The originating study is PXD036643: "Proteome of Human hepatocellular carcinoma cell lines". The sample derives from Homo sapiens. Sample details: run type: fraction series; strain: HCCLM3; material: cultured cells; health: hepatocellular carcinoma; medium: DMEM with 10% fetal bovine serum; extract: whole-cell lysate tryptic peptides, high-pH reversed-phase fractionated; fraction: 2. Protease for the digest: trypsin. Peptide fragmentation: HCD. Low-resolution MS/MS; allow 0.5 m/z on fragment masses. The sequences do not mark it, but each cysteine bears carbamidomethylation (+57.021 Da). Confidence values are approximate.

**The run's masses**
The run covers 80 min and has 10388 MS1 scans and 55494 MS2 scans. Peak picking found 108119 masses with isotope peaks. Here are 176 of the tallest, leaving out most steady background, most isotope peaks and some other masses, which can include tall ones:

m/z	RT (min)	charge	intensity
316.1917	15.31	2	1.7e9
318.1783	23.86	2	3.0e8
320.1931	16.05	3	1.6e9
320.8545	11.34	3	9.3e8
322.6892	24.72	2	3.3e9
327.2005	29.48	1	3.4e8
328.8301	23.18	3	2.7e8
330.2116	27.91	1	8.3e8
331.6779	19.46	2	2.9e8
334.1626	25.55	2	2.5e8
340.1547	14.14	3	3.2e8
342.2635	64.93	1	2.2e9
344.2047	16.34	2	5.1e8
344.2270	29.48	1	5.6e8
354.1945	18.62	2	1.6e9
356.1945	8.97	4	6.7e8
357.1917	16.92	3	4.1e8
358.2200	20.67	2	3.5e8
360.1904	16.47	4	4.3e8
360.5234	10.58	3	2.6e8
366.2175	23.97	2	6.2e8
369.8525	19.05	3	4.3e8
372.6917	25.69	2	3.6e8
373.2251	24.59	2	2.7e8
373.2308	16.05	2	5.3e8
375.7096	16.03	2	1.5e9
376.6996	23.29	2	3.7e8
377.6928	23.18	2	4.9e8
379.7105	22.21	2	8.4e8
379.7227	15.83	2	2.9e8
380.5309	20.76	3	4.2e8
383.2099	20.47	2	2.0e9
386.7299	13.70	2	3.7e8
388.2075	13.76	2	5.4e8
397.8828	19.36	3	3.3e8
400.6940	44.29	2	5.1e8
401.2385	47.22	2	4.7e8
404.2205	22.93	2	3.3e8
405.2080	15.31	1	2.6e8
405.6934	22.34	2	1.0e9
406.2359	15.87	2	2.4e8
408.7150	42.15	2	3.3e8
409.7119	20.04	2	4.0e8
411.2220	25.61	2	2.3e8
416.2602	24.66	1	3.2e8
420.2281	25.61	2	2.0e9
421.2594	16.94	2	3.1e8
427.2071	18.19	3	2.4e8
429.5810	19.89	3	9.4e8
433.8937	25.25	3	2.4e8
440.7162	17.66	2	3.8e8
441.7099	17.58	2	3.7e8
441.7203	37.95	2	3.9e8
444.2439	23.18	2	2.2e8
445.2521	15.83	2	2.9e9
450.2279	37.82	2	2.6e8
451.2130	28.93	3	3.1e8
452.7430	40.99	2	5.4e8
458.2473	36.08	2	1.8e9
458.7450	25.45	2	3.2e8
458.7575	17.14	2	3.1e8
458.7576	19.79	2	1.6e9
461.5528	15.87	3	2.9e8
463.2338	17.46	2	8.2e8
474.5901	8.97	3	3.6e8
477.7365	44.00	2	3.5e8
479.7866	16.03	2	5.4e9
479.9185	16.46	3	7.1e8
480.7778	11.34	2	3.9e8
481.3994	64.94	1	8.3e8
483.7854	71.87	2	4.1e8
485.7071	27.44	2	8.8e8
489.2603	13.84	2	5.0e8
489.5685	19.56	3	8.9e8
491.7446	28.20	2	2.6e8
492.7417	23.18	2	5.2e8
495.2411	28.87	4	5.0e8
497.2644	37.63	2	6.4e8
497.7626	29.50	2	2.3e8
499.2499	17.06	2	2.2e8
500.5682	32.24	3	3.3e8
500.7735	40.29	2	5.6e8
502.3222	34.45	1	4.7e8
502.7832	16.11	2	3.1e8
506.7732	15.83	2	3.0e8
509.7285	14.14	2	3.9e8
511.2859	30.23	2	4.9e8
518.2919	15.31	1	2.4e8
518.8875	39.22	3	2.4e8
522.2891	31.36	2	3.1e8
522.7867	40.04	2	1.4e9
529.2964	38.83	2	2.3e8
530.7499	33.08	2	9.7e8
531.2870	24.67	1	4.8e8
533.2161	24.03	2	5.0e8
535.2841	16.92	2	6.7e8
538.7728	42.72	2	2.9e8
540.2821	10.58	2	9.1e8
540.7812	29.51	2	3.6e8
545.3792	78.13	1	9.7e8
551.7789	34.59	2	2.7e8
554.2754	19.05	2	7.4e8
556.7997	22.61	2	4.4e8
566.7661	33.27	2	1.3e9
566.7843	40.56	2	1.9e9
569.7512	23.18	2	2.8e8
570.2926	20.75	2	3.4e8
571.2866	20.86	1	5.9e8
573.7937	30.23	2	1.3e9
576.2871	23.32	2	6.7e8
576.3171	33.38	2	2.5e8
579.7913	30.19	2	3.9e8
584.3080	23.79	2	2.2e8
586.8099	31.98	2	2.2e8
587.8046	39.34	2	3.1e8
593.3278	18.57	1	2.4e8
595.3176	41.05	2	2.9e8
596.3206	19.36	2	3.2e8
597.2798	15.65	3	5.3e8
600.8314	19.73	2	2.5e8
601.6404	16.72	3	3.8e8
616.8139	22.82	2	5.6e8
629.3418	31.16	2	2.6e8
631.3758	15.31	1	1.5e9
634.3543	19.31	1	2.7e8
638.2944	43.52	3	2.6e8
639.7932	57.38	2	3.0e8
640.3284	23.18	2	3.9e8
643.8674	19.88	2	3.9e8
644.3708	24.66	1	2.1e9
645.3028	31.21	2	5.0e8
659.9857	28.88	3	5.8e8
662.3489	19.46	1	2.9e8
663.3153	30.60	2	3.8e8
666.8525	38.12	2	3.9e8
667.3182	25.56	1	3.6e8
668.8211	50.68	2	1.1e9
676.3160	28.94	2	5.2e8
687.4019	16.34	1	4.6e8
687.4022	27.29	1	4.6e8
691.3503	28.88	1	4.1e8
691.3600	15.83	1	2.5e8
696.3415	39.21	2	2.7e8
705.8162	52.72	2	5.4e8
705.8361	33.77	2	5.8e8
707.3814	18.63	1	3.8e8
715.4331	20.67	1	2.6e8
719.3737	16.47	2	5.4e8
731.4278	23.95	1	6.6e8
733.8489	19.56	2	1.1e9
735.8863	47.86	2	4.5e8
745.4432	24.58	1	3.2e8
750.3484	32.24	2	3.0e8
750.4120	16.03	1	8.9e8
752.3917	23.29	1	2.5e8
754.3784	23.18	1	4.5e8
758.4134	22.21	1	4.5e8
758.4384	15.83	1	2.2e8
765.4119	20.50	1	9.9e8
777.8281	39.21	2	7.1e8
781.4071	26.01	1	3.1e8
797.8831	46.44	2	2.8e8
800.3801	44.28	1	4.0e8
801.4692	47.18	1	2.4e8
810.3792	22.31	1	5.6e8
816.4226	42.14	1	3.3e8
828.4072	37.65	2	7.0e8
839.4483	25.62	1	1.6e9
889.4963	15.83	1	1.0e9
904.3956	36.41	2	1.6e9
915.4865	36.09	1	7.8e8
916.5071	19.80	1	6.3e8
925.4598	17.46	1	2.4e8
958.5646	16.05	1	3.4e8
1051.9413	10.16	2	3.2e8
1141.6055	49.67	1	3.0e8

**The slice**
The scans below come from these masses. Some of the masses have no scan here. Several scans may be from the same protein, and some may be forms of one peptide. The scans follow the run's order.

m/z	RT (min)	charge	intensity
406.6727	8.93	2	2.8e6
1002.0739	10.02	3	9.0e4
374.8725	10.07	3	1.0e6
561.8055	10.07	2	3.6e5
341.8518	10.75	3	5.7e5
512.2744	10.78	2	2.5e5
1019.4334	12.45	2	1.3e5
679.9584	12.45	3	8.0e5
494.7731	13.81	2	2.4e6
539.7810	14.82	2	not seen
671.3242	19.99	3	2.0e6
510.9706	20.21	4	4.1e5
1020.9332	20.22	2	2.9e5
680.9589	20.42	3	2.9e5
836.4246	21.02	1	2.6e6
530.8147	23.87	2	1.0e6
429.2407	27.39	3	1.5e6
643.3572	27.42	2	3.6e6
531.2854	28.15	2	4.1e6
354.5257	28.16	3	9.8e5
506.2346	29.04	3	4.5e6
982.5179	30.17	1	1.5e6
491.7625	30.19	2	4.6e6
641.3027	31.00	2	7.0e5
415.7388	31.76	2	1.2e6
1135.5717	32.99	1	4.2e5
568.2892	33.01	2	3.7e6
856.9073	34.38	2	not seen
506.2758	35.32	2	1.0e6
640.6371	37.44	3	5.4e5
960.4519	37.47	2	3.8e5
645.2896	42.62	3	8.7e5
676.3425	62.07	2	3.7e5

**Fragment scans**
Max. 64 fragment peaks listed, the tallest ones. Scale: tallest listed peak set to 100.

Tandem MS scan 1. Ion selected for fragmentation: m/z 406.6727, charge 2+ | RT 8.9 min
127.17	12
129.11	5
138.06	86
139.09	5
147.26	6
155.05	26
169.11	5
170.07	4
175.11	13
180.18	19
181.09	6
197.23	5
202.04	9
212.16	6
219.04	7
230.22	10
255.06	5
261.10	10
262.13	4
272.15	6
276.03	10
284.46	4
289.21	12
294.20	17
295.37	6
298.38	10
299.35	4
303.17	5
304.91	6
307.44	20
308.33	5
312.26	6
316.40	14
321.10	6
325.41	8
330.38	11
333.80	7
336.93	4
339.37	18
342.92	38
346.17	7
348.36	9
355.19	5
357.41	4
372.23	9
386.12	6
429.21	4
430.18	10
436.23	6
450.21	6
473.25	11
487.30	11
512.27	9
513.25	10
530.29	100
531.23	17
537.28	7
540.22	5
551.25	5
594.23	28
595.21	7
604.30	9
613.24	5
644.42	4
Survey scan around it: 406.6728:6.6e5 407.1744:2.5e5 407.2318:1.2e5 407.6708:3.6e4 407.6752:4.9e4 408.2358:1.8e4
Interpreted peaks:
y1 175.11
b2 219.04
y2-NH3 272.15
b3 276.03
y2 289.21
y3 436.23
y4 537.28
y5 594.23
y5 13C 595.21
Best hit: AM(ox)GTM(ox)NR (90%)
Protein: Charged multivesicular body protein 2a (CHMP2A, O43633)

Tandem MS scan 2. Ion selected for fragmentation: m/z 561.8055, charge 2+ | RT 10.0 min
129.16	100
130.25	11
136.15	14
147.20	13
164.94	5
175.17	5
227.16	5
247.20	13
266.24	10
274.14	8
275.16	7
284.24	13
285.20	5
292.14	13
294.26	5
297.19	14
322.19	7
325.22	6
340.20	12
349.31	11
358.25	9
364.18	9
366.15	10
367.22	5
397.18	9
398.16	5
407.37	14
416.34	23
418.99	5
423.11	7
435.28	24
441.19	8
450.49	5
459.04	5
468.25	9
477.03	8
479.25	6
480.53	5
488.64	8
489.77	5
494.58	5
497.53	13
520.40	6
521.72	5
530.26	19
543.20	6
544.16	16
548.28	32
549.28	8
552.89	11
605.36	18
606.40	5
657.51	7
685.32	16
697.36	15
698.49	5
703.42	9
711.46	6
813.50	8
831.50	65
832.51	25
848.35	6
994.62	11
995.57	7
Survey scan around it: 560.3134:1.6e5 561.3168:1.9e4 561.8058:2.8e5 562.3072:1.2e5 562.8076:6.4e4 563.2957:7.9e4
Interpreted peaks:
y1-H2O 129.16
immonium Y 136.15
y1 147.20
y2-H2O 266.24
b2-H2O 274.14
y2 284.24
b2 292.14
y3 397.18
y7-H2O 2+ 407.37
y7 2+ 416.34
y4 468.25
precursor-H2O 2+ 552.89
y5 605.36
y5 13C 606.40
y7-H2O 813.50
y7 831.50
y7 13C 832.51
y8 994.62
y8 13C 995.57
Best hit: KYPEHAIHK (99%)
Protein: DNA replication licensing factor MCM5 (MCM5, P33992)

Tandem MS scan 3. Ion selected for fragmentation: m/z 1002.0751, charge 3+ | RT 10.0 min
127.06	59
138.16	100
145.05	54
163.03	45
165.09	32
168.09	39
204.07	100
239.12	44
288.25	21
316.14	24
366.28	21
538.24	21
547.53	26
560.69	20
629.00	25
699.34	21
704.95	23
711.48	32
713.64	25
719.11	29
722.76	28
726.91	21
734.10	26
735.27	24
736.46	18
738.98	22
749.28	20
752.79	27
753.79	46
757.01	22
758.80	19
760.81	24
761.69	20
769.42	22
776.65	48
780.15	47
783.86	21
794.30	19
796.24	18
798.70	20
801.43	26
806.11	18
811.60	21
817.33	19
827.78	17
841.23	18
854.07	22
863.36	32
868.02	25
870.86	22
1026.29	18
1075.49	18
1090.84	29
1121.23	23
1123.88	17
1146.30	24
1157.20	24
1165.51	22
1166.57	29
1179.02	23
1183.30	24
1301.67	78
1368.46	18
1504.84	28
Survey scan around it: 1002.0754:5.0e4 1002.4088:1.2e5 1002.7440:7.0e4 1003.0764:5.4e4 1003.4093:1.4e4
Interpreted peaks: nothing assigned
Best hit: no peptide assigned

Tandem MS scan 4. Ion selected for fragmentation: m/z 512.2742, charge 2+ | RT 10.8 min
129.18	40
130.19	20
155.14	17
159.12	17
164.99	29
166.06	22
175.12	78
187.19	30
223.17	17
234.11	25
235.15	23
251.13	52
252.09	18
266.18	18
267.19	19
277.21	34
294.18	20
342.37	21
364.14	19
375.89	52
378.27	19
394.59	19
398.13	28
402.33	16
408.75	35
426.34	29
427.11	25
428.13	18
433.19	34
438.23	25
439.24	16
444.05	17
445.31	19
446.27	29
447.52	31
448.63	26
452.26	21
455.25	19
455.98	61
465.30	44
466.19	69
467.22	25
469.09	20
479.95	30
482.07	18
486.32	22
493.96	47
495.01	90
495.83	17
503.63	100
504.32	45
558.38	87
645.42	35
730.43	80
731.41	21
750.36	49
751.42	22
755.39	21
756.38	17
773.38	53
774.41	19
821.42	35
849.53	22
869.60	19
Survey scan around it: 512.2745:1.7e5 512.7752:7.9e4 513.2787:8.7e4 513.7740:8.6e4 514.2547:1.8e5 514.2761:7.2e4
Interpreted peaks:
y1 175.12
y4 2+ 223.17
a2 266.18
b2 294.18
b7 2+ 375.89
a4 438.23
y4 445.31
b4 466.19
b4 13C 467.22
precursor-H2O 2+ 503.63
y5 558.38
y7 730.43
y7 13C 731.41
b7 750.36
b7 13C 751.42
b8 849.53
Best hit: HRGDLGNVR (98%)
Protein: Copper chaperone for superoxide dismutase (CCS, O14618)

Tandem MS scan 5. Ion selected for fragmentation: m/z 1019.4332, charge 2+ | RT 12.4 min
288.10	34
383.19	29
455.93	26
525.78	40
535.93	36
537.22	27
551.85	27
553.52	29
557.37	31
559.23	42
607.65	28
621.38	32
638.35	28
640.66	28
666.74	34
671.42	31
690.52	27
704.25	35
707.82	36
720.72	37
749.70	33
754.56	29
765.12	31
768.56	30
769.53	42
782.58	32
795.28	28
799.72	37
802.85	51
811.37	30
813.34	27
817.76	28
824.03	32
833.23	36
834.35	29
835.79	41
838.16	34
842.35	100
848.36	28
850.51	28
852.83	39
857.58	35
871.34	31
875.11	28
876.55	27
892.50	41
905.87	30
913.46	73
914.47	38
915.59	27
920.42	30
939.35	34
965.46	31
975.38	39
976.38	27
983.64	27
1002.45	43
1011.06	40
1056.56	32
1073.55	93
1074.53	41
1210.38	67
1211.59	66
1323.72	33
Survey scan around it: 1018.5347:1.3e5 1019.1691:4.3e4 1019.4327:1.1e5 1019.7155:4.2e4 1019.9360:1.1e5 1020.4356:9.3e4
Interpreted peaks:
b6-NH3 383.19
y13 2+ 537.22
y7 557.37
y9 671.42
b12-NH3 811.37
y11 842.35
y21 2+ 848.36
y12 913.46
y12 13C 914.47
b13 965.46
y13 1073.55
y13 13C 1074.53
y14 1210.38
y15 1323.72
Best hit: NGGGGGGGGSGLHCAGNGGGGGGGPR (90%)
Protein: Sorting nexin-27 (SNX27, Q96L92)

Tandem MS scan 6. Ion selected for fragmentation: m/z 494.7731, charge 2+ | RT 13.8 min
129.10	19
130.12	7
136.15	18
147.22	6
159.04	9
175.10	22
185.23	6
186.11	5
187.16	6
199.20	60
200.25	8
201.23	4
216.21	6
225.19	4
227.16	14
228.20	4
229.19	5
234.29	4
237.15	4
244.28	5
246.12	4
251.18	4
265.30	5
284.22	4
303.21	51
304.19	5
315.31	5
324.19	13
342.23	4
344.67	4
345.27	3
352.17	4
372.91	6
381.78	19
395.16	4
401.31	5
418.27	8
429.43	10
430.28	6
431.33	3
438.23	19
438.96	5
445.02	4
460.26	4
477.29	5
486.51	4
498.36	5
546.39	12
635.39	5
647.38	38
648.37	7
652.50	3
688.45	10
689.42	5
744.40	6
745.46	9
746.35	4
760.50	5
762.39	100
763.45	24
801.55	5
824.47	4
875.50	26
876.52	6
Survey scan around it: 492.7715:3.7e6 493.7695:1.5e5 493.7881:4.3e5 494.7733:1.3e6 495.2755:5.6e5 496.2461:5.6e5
Interpreted peaks:
y1 175.10
a2 199.20
b2 227.16
y2 303.21
b3-H2O 324.19
b3 342.23
y6 2+ 381.78
y3-NH3 401.31
y3 418.27
y7-H2O 2+ 429.43
y7 2+ 438.23
y4 546.39
y5 647.38
y5 13C 648.37
y6-H2O 744.40
y6-NH3 745.46
y6-NH3 13C 746.35
y6 762.39
y6 13C 763.45
y7 875.50
y7 13C 876.52
Best hit: LLDTQDKR (99%)
Protein: BRCA1-A complex subunit Abraxas 1 (ABRAXAS1, Q6UWZ7)

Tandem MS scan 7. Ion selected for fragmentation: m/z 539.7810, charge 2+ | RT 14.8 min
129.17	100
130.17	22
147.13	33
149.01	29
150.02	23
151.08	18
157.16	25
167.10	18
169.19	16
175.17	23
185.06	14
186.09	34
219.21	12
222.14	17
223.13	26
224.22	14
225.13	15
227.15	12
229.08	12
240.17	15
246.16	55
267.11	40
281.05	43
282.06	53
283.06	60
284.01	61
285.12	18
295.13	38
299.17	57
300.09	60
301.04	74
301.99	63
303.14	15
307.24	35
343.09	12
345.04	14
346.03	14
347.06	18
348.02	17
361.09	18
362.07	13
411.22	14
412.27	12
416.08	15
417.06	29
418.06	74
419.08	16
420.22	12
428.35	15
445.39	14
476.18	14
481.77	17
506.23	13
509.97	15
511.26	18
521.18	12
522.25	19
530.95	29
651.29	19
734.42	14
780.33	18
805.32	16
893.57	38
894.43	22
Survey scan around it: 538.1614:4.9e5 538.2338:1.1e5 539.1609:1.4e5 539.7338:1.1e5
Interpreted peaks:
y1-H2O 129.17
y1 147.13
b2-NH3 169.19
b2 186.09
y5 2+ 283.06
b3 299.17
y2 307.24
b4-NH3 411.22
b4 428.35
y9 2+ 511.26
precursor-H2O 2+ 530.95
y6 651.29
y7 780.33
y8 893.57
y8 13C 894.43
Best hit: GKLESGSICK (99%)
Protein: Eukaryotic peptide chain release factor GTP-binding subunit ERF3A (GSPT1, P15170)

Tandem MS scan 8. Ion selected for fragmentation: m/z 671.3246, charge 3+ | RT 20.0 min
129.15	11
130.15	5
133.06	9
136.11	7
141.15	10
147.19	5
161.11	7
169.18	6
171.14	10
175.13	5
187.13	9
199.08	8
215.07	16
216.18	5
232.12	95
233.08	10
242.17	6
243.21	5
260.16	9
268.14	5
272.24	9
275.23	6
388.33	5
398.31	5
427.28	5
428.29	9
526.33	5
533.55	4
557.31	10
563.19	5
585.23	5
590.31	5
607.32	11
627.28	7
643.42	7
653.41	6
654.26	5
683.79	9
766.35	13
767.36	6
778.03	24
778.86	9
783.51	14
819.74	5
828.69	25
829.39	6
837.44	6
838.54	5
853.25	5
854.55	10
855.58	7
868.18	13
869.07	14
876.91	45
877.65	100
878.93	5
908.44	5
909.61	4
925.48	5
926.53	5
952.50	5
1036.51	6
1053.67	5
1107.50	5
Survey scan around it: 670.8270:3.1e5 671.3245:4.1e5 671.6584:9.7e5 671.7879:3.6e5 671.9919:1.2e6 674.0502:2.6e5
Interpreted peaks:
a1 133.06
y1 175.13
a2 232.12
b2-H2O 242.17
b2 260.16
y2 272.24
y3 428.29
y4 557.31
y12 2+ 683.79
y6-NH3 766.35
y6-NH3 13C 767.36
y14 2+ 778.03
y6 783.51
y15 2+ 828.69
y7-NH3 837.44
y7 854.55
y7 13C 855.58
y16-H2O 2+ 868.18
y16 2+ 876.91
y8 925.48
y9 1053.67
Best hit: CVPTSTNQAQAAPEERPR (99%)
Protein: Nuclear receptor subfamily 0 group B member 1 (NR0B1, P51843)

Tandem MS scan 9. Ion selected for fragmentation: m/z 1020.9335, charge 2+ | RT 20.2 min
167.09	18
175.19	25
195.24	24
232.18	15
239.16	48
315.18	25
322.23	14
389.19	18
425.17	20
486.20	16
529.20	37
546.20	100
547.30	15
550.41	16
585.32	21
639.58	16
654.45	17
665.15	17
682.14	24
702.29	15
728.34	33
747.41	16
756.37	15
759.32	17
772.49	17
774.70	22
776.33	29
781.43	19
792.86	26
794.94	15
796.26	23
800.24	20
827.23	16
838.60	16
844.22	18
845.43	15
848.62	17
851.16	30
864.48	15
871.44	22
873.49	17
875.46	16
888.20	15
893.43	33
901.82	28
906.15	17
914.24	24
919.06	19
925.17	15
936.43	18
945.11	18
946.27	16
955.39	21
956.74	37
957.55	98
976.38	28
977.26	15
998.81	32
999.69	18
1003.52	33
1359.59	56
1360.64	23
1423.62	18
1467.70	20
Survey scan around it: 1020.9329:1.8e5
Interpreted peaks:
y1 175.19
y2 232.18
b2 239.16
b3-H2O 322.23
y5-NH3 529.20
y5 546.20
y5 13C 547.30
y9 2+ 550.41
y7-NH3 759.32
y7 776.33
y15 2+ 901.82
y8 936.43
y11 1359.59
y11 13C 1360.64
a12 1467.70
Best hit: THTGERPYYCTEPGCGR (99%)
Protein: Zinc finger protein 143 (ZNF143, P52747)

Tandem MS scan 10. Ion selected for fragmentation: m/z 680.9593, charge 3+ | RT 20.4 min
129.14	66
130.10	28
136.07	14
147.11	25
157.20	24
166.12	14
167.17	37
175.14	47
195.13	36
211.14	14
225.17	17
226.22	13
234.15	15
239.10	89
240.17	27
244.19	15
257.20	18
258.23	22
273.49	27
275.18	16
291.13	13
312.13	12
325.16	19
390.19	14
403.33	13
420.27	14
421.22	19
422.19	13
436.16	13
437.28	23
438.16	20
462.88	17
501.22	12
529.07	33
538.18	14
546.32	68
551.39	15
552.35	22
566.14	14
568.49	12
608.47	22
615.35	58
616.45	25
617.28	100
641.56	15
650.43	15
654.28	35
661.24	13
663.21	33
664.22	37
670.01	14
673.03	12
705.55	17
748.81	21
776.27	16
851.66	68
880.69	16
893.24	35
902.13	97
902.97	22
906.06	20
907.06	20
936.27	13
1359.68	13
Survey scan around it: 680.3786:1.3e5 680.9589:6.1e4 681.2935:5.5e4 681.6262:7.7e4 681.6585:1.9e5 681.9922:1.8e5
Same neutral mass as scan 9, at another charge and at about the same time. The peaks in common include that scan's b2, y1, y5, y7, y8, y11 and y15 2+.
Interpreted peaks:
immonium Y 136.07
y1-H2O 157.20
y1 175.14
a2 211.14
y4 2+ 225.17
b2 239.10
a3 312.13
b7 2+ 390.19
b8-H2O 2+ 462.88
y5 546.32
b12 2+ 748.81
y7 776.27
y14 2+ 851.66
y15 2+ 902.13
y8 936.27
y11 1359.68
Best hit: THTGERPYYCTEPGCGR (99%)
Protein: Zinc finger protein 143 (ZNF143, P52747)

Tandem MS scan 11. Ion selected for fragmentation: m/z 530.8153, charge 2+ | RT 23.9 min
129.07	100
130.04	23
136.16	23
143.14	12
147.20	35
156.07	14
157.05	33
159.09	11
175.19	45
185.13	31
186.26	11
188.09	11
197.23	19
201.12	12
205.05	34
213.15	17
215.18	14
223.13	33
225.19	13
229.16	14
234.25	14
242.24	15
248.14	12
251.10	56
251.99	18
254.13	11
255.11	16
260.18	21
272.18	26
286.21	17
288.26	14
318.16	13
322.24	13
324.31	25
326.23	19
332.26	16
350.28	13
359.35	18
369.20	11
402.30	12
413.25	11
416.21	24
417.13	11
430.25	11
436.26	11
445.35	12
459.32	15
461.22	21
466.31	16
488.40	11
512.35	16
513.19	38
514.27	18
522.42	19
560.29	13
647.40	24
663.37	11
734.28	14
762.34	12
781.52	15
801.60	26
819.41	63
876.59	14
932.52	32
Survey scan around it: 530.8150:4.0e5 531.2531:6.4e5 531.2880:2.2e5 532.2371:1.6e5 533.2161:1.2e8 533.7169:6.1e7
Interpreted peaks:
y1-H2O 129.07
y1 147.20
b2-NH3 225.19
b2 242.24
y2 260.18
b3-NH3 326.23
y3 359.35
y4 488.40
b7 801.60
y7 819.41
y8 932.52
Best hit: KLTTEEVIK (99%)
Protein: Protein phosphatase 1G (PPM1G, O15355)

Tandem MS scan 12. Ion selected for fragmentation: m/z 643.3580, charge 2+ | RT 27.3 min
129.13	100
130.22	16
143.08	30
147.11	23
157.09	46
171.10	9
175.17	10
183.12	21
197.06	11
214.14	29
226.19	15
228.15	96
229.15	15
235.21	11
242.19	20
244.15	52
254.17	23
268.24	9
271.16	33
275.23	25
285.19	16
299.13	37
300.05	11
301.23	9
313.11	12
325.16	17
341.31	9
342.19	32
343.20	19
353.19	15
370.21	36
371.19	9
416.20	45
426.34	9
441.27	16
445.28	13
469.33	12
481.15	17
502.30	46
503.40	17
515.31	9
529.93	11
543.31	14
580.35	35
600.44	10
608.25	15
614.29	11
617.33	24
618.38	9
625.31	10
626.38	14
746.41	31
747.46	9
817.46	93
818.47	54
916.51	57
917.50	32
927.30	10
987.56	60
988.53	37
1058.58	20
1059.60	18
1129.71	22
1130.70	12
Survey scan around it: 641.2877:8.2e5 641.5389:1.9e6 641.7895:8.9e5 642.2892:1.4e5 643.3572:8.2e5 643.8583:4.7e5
Interpreted peaks:
a2 129.13
y1 147.11
b2 157.09
b3 228.15
a4 271.16
y2 275.23
b4 299.13
a5 342.19
b5 370.21
b5 13C 371.19
a6 441.27
y4 445.28
b6 469.33
y5 502.30
y5 13C 503.40
y11 2+ 529.93
y6 617.33
y6 13C 618.38
y7 746.41
y7 13C 747.46
y8 817.46
y8 13C 818.47
y9 916.51
y9 13C 917.50
y10 987.56
y10 13C 988.53
y11 1058.58
y12 1129.71
y12 13C 1130.70
Best hit: GVAAAVAEDGGLKK (99%)
Protein: DCN1-like protein 5 (DCUN1D5, Q9BTE7)

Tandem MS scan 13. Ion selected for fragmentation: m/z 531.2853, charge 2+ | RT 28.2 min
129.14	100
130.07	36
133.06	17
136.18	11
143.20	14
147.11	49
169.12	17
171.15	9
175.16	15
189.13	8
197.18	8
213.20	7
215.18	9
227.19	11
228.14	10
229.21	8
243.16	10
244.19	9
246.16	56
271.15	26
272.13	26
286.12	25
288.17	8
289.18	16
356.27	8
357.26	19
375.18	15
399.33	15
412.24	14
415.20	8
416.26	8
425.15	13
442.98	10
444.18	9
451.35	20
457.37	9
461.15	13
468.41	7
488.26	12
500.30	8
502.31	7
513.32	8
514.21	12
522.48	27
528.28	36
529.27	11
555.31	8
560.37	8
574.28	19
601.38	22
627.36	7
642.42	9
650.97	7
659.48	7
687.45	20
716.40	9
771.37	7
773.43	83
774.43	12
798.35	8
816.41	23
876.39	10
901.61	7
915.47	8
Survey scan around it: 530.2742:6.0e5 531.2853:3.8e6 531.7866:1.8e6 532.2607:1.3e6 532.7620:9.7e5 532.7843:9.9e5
Interpreted peaks:
y1-H2O 129.14
a1 133.06
y1 147.11
y2 246.16
b2-H2O 271.15
b2 289.18
y3 375.18
y8 2+ 451.35
b4 461.15
y4 488.26
precursor-H2O 2+ 522.48
b5 574.28
y5 601.38
b6 687.45
y6 716.40
y7 773.43
y7 13C 774.43
b7-H2O 798.35
b7 816.41
y8 901.61
b8 915.47
Best hit: CKGDLLEVK (99%)
Protein: N-alpha-acetyltransferase 25, NatB auxiliary subunit (NAA25, Q14CX7)

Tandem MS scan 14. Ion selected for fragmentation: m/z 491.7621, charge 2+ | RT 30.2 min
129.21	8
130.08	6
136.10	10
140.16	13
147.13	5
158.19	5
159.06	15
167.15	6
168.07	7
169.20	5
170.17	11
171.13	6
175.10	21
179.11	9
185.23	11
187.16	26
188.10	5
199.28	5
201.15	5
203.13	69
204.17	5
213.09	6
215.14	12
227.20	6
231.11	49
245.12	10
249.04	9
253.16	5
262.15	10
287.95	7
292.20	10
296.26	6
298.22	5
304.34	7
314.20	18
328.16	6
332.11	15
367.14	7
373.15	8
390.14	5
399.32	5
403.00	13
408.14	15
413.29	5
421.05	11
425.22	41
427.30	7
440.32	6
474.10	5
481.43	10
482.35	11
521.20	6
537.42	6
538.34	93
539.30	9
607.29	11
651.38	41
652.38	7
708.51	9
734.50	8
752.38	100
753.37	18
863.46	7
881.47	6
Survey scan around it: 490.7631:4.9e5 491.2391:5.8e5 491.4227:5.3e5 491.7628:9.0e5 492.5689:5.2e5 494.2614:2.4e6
Interpreted peaks:
immonium Y 136.10
y1-NH3 158.19
y1 175.10
a2 203.13
b2-H2O 213.09
b2 231.11
y2-NH3 245.12
y2 262.15
b3-H2O 314.20
b3 332.11
y3-NH3 408.14
y3 425.22
b4-H2O 427.30
y4-NH3 521.20
y4 538.34
y4 13C 539.30
y5 651.38
y5 13C 652.38
y6-H2O 734.50
y6 752.38
y6 13C 753.37
y7-H2O 863.46
y7 881.47
Best hit: TETIIYSR (99%)
Protein: Caspase recruitment domain-containing protein 11 (CARD11, Q9BXL7)

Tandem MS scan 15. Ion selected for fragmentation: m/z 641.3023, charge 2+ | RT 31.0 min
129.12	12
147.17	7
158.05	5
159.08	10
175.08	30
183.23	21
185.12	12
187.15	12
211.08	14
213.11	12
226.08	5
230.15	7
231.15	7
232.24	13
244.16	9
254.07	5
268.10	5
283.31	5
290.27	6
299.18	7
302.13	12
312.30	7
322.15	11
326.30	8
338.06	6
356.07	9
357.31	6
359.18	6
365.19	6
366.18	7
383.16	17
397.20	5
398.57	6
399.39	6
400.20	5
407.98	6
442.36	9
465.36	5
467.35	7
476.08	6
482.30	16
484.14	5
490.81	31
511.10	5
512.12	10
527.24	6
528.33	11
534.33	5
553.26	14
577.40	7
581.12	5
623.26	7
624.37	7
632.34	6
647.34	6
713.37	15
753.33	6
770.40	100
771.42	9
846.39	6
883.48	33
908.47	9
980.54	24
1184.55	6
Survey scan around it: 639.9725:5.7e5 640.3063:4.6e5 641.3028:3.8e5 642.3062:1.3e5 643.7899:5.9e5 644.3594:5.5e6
Interpreted peaks:
y1-NH3 158.05
a2 159.08
y1 175.08
b2 187.15
b3 302.13
y2 312.30
y3-H2O 365.19
y3-NH3 366.18
y3 383.16
y8 2+ 442.36
y4-NH3 465.36
y4 482.30
y9 2+ 490.81
b5 512.12
y5 553.26
precursor-H2O 2+ 632.34
y6 713.37
y7-NH3 753.33
y7 770.40
y7 13C 771.42
y8 883.48
y9 980.54
Best hit: ADDPLGCAVAHR (99%)
Protein: Tonsoku-like protein (TONSL, Q96HA7)

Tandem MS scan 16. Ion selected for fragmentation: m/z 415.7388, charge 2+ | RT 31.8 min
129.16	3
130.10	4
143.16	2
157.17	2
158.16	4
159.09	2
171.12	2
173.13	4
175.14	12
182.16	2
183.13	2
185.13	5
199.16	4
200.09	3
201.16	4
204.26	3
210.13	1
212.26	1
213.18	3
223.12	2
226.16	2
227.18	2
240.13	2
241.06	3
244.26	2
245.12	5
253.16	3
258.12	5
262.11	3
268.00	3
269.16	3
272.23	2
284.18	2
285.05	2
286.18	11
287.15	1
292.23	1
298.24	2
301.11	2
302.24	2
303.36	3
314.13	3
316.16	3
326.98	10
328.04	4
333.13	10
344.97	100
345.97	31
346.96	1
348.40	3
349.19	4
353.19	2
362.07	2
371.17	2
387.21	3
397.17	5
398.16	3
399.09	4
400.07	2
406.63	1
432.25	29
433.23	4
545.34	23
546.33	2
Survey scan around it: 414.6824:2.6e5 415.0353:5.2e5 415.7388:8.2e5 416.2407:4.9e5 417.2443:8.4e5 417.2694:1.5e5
Interpreted peaks:
a2 129.16
y1 175.14
a3 258.12
b3 286.18
y2 303.36
y3 432.25
y3 13C 433.23
y4 545.34
y4 13C 546.33
Best hit: GVELEKR (75%) or EGVLEKR (10%)
More than one peptide fits the precursor and some of the fragments.

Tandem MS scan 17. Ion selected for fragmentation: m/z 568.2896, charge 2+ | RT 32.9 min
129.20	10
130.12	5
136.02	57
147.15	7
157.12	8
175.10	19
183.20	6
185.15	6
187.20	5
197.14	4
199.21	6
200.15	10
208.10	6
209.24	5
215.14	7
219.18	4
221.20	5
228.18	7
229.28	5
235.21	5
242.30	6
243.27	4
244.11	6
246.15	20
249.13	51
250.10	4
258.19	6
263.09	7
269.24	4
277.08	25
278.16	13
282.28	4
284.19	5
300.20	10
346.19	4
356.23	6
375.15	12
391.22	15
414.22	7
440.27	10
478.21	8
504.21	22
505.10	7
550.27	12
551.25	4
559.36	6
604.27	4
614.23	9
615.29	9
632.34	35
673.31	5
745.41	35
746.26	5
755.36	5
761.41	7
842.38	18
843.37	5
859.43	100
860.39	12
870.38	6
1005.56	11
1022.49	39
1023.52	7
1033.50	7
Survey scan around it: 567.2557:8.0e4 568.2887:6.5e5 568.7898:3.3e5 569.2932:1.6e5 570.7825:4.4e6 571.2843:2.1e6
Interpreted peaks:
immonium Y 136.02
y1-H2O 157.12
y1 175.10
y2-H2O 228.18
y2 246.15
a2 249.13
b2 277.08
y3 375.15
b3 391.22
y4 504.21
y4 13C 505.10
precursor-H2O 2+ 559.36
b5-H2O or y5-H2O 614.23
b5-NH3 or y5-NH3 615.29
y5 632.34
y6 745.41
y6 13C 746.26
b6 761.41
y7-NH3 842.38
y7-NH3 13C 843.37
y7 859.43
y7 13C 860.39
y8 1022.49
y8 13C 1023.52
Best hit: IYNLQEEAR (99%)
Protein: Caspase recruitment domain-containing protein 11 (CARD11, Q9BXL7)

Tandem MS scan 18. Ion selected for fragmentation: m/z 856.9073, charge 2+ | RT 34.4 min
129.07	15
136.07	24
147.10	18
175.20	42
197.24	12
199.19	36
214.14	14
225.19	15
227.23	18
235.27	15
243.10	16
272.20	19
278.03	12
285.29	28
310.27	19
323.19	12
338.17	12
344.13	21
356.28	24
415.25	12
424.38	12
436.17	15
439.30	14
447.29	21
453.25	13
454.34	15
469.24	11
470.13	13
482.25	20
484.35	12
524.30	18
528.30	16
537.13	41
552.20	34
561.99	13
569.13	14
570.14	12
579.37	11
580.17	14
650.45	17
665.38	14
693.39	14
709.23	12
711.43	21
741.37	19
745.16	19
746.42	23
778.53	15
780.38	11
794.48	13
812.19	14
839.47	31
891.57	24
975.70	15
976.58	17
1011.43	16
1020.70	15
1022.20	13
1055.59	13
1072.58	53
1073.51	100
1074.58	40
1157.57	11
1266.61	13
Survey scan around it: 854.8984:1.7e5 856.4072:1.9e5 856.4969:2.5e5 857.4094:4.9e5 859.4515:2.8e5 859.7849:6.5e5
Interpreted peaks:
y1-H2O 129.07
immonium Y 136.07
y1 147.10
a2 199.19
b2 227.23
y2 310.27
b3-H2O 338.17
b3 356.28
y3 447.29
a5 528.30
y9 2+ 579.37
a6 665.38
b6 693.39
y6 778.53
a7 794.48
y7 891.57
y9 1157.57
b11 1266.61
Best hit: ILEEAHELSEDHYK (99%)
Protein: Son of sevenless homolog 1 (SOS1, Q07889)

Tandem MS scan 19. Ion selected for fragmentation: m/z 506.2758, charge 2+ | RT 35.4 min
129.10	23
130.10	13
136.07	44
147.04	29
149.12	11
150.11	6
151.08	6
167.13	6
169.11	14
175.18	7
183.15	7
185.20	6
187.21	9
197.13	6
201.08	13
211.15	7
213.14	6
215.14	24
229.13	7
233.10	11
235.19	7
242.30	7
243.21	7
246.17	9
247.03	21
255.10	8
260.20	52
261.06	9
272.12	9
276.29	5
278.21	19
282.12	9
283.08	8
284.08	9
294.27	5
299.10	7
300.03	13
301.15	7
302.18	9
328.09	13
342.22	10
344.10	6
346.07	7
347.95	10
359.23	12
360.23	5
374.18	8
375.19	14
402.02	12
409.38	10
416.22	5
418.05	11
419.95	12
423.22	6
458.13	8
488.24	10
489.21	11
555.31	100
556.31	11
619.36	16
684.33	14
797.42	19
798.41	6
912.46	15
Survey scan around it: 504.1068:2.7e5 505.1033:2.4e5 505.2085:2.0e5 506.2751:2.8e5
Interpreted peaks:
y1 175.18
a2 187.21
b2-H2O 197.13
b2 215.14
y2-NH3 255.10
y2 272.12
y5 2+ 278.21
b3 328.09
y3 359.23
y5 555.31
y5 13C 556.31
y6 684.33
y7 797.42
y7 13C 798.41
y8 912.46
Best hit: VDLEPVSPR (99%)
Protein: Nck-associated protein 5-like (NCKAP5L, Q9HCH0)

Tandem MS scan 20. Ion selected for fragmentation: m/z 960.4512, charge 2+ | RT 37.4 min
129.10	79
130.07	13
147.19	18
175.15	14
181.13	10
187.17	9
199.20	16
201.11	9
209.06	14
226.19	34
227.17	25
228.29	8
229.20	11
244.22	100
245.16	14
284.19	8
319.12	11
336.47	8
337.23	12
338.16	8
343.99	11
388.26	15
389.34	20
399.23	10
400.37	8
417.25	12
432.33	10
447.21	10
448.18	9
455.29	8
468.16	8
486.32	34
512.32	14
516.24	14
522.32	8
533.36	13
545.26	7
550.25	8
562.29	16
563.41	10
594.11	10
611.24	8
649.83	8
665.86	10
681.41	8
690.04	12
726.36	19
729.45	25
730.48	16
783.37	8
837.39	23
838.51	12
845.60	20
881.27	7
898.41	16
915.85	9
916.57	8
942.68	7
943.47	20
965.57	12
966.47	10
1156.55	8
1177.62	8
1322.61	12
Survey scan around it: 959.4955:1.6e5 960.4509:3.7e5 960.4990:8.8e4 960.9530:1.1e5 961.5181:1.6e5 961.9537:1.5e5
Interpreted peaks:
y1-H2O 129.10
y1 147.19
a2 199.20
b2-H2O 209.06
y2-H2O 226.19
y2 244.22
b3-H2O 337.23
y5-NH3 516.24
y5 533.36
b6-H2O 726.36
y7 729.45
b7-H2O or y14 2+ 783.37
b8-H2O 898.41
b8 916.57
y12-NH3 1322.61
Best hit: EPKPEYGDFQPVSSDPK (90%)
Protein: Nck-associated protein 5-like (NCKAP5L, Q9HCH0)

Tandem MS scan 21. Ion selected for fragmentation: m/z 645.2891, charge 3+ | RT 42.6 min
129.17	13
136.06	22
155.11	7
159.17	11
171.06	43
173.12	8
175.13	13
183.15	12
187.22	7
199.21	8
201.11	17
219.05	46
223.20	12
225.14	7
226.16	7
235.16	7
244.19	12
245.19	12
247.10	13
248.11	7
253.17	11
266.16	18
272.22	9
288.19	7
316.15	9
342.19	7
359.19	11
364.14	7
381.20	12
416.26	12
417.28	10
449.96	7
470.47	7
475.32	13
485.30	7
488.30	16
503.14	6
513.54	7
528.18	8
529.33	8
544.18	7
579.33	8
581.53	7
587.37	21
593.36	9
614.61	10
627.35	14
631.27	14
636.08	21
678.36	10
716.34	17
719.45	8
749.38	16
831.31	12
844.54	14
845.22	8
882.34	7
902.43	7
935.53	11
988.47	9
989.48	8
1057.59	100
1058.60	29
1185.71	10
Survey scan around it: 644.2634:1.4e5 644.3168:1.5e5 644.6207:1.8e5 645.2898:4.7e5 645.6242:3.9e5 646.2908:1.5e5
Interpreted peaks:
immonium Y 136.06
y1 175.13
a2 219.05
b2 247.10
b3-H2O 316.15
y3-NH3 342.19
y3 359.19
y7 2+ 416.26
y4 488.30
y9 2+ 529.33
y5 587.37
y10 2+ 593.36
y6 716.34
y12 2+ 719.45
b6 749.38
y7 831.31
y14 2+ 844.54
b14 2+ 845.22
y9 1057.59
y9 13C 1058.60
y10 1185.71
Best hit: DMSYDHKPEDEVELAR (99%)
Protein: Protein phosphatase 1G (PPM1G, O15355)

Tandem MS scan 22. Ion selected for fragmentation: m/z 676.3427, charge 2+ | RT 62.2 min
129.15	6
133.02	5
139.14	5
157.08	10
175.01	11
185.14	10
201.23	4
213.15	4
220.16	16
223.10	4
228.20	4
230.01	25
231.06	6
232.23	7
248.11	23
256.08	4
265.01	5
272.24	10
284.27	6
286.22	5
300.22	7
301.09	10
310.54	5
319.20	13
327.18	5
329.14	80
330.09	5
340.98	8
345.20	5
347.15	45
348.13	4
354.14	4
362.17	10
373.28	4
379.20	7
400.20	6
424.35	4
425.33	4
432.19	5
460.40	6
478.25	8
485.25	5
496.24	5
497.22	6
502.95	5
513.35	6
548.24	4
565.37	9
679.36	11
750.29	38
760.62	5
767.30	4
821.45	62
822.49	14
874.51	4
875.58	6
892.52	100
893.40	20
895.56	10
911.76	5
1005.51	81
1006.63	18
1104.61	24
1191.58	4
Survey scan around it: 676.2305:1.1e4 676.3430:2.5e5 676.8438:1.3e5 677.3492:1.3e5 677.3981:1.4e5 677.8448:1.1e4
Interpreted peaks:
a1 133.02
y1-H2O 157.08
y1 175.01
a2 220.16
b2-H2O 230.01
y2 232.23
b2 248.11
a3 319.20
b3-H2O 329.14
b3 347.15
y3-NH3 362.17
y3 379.20
a4 432.19
y4 478.25
b5-H2O 513.35
y5-NH3 548.24
y5 565.37
y6 679.36
y7 750.29
y8 821.45
y8 13C 822.49
y9 892.52
y9 13C 893.40
y10 1005.51
y10 13C 1006.63
y11 1104.61
y12 1191.58
Best hit: CSVLAAANSVFGR (99%)
Protein: DNA replication licensing factor MCM5 (MCM5, P33992)

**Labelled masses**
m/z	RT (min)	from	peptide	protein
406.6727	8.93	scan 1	AM(ox)GTM(ox)NR	CHMP2A
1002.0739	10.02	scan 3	unknown	-
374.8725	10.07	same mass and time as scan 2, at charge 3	KYPEHAIHK	MCM5
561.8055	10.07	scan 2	KYPEHAIHK	MCM5
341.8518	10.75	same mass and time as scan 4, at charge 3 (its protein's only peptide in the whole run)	HRGDLGNVR	CCS (rests on one peptide)
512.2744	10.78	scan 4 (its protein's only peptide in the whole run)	HRGDLGNVR	CCS (rests on one peptide)
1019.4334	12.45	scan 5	NGGGGGGGGSGLHCAGNGGGGGGGPR	SNX27
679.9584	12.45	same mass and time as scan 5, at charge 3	NGGGGGGGGSGLHCAGNGGGGGGGPR	SNX27
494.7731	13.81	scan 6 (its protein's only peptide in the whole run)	LLDTQDKR	ABRAXAS1 (rests on one peptide)
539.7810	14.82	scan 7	GKLESGSICK	GSPT1
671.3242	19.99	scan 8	CVPTSTNQAQAAPEERPR	NR0B1
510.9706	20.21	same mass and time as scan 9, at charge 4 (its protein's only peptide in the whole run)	THTGERPYYCTEPGCGR	ZNF143 (rests on one peptide)
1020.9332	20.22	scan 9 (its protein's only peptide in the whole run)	THTGERPYYCTEPGCGR	ZNF143 (rests on one peptide)
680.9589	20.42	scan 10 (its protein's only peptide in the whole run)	THTGERPYYCTEPGCGR	ZNF143 (rests on one peptide)
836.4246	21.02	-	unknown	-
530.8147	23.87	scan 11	KLTTEEVIK	PPM1G
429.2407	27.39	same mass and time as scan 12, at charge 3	GVAAAVAEDGGLKK	DCUN1D5
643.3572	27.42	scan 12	GVAAAVAEDGGLKK	DCUN1D5
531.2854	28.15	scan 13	CKGDLLEVK	NAA25
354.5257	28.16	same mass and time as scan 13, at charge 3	CKGDLLEVK	NAA25
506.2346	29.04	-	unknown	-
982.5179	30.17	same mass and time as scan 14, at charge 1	TETIIYSR	CARD11
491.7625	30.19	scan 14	TETIIYSR	CARD11
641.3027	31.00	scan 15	ADDPLGCAVAHR	TONSL
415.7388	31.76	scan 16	GVELEKR (uncertain)	-
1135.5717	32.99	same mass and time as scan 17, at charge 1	IYNLQEEAR	CARD11
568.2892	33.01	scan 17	IYNLQEEAR	CARD11
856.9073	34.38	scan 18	ILEEAHELSEDHYK	SOS1
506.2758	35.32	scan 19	VDLEPVSPR	NCKAP5L
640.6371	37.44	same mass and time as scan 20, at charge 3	EPKPEYGDFQPVSSDPK	NCKAP5L
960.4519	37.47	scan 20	EPKPEYGDFQPVSSDPK	NCKAP5L
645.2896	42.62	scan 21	DMSYDHKPEDEVELAR	PPM1G
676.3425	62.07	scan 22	CSVLAAANSVFGR	MCM5

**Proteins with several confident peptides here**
- Scans 2 and 22: 2 peptides of DNA replication licensing factor MCM5 (MCM5, P33992). These scans cover residues 482-494 and 702-710 of its 734 residues.
- Scans 11 and 21: 2 peptides of Protein phosphatase 1G (PPM1G, O15355). These scans cover residues 104-112 and 361-376 of its 546 residues.
- Scans 14 and 17: 2 peptides of Caspase recruitment domain-containing protein 11 (CARD11, Q9BXL7). These scans cover residues 323-331 and 1020-1027 of its 1154 residues.
- Scans 19 and 20: 2 peptides of Nck-associated protein 5-like (NCKAP5L, Q9HCH0). These scans cover residues 761-769 and 1045-1061 of its 1334 residues.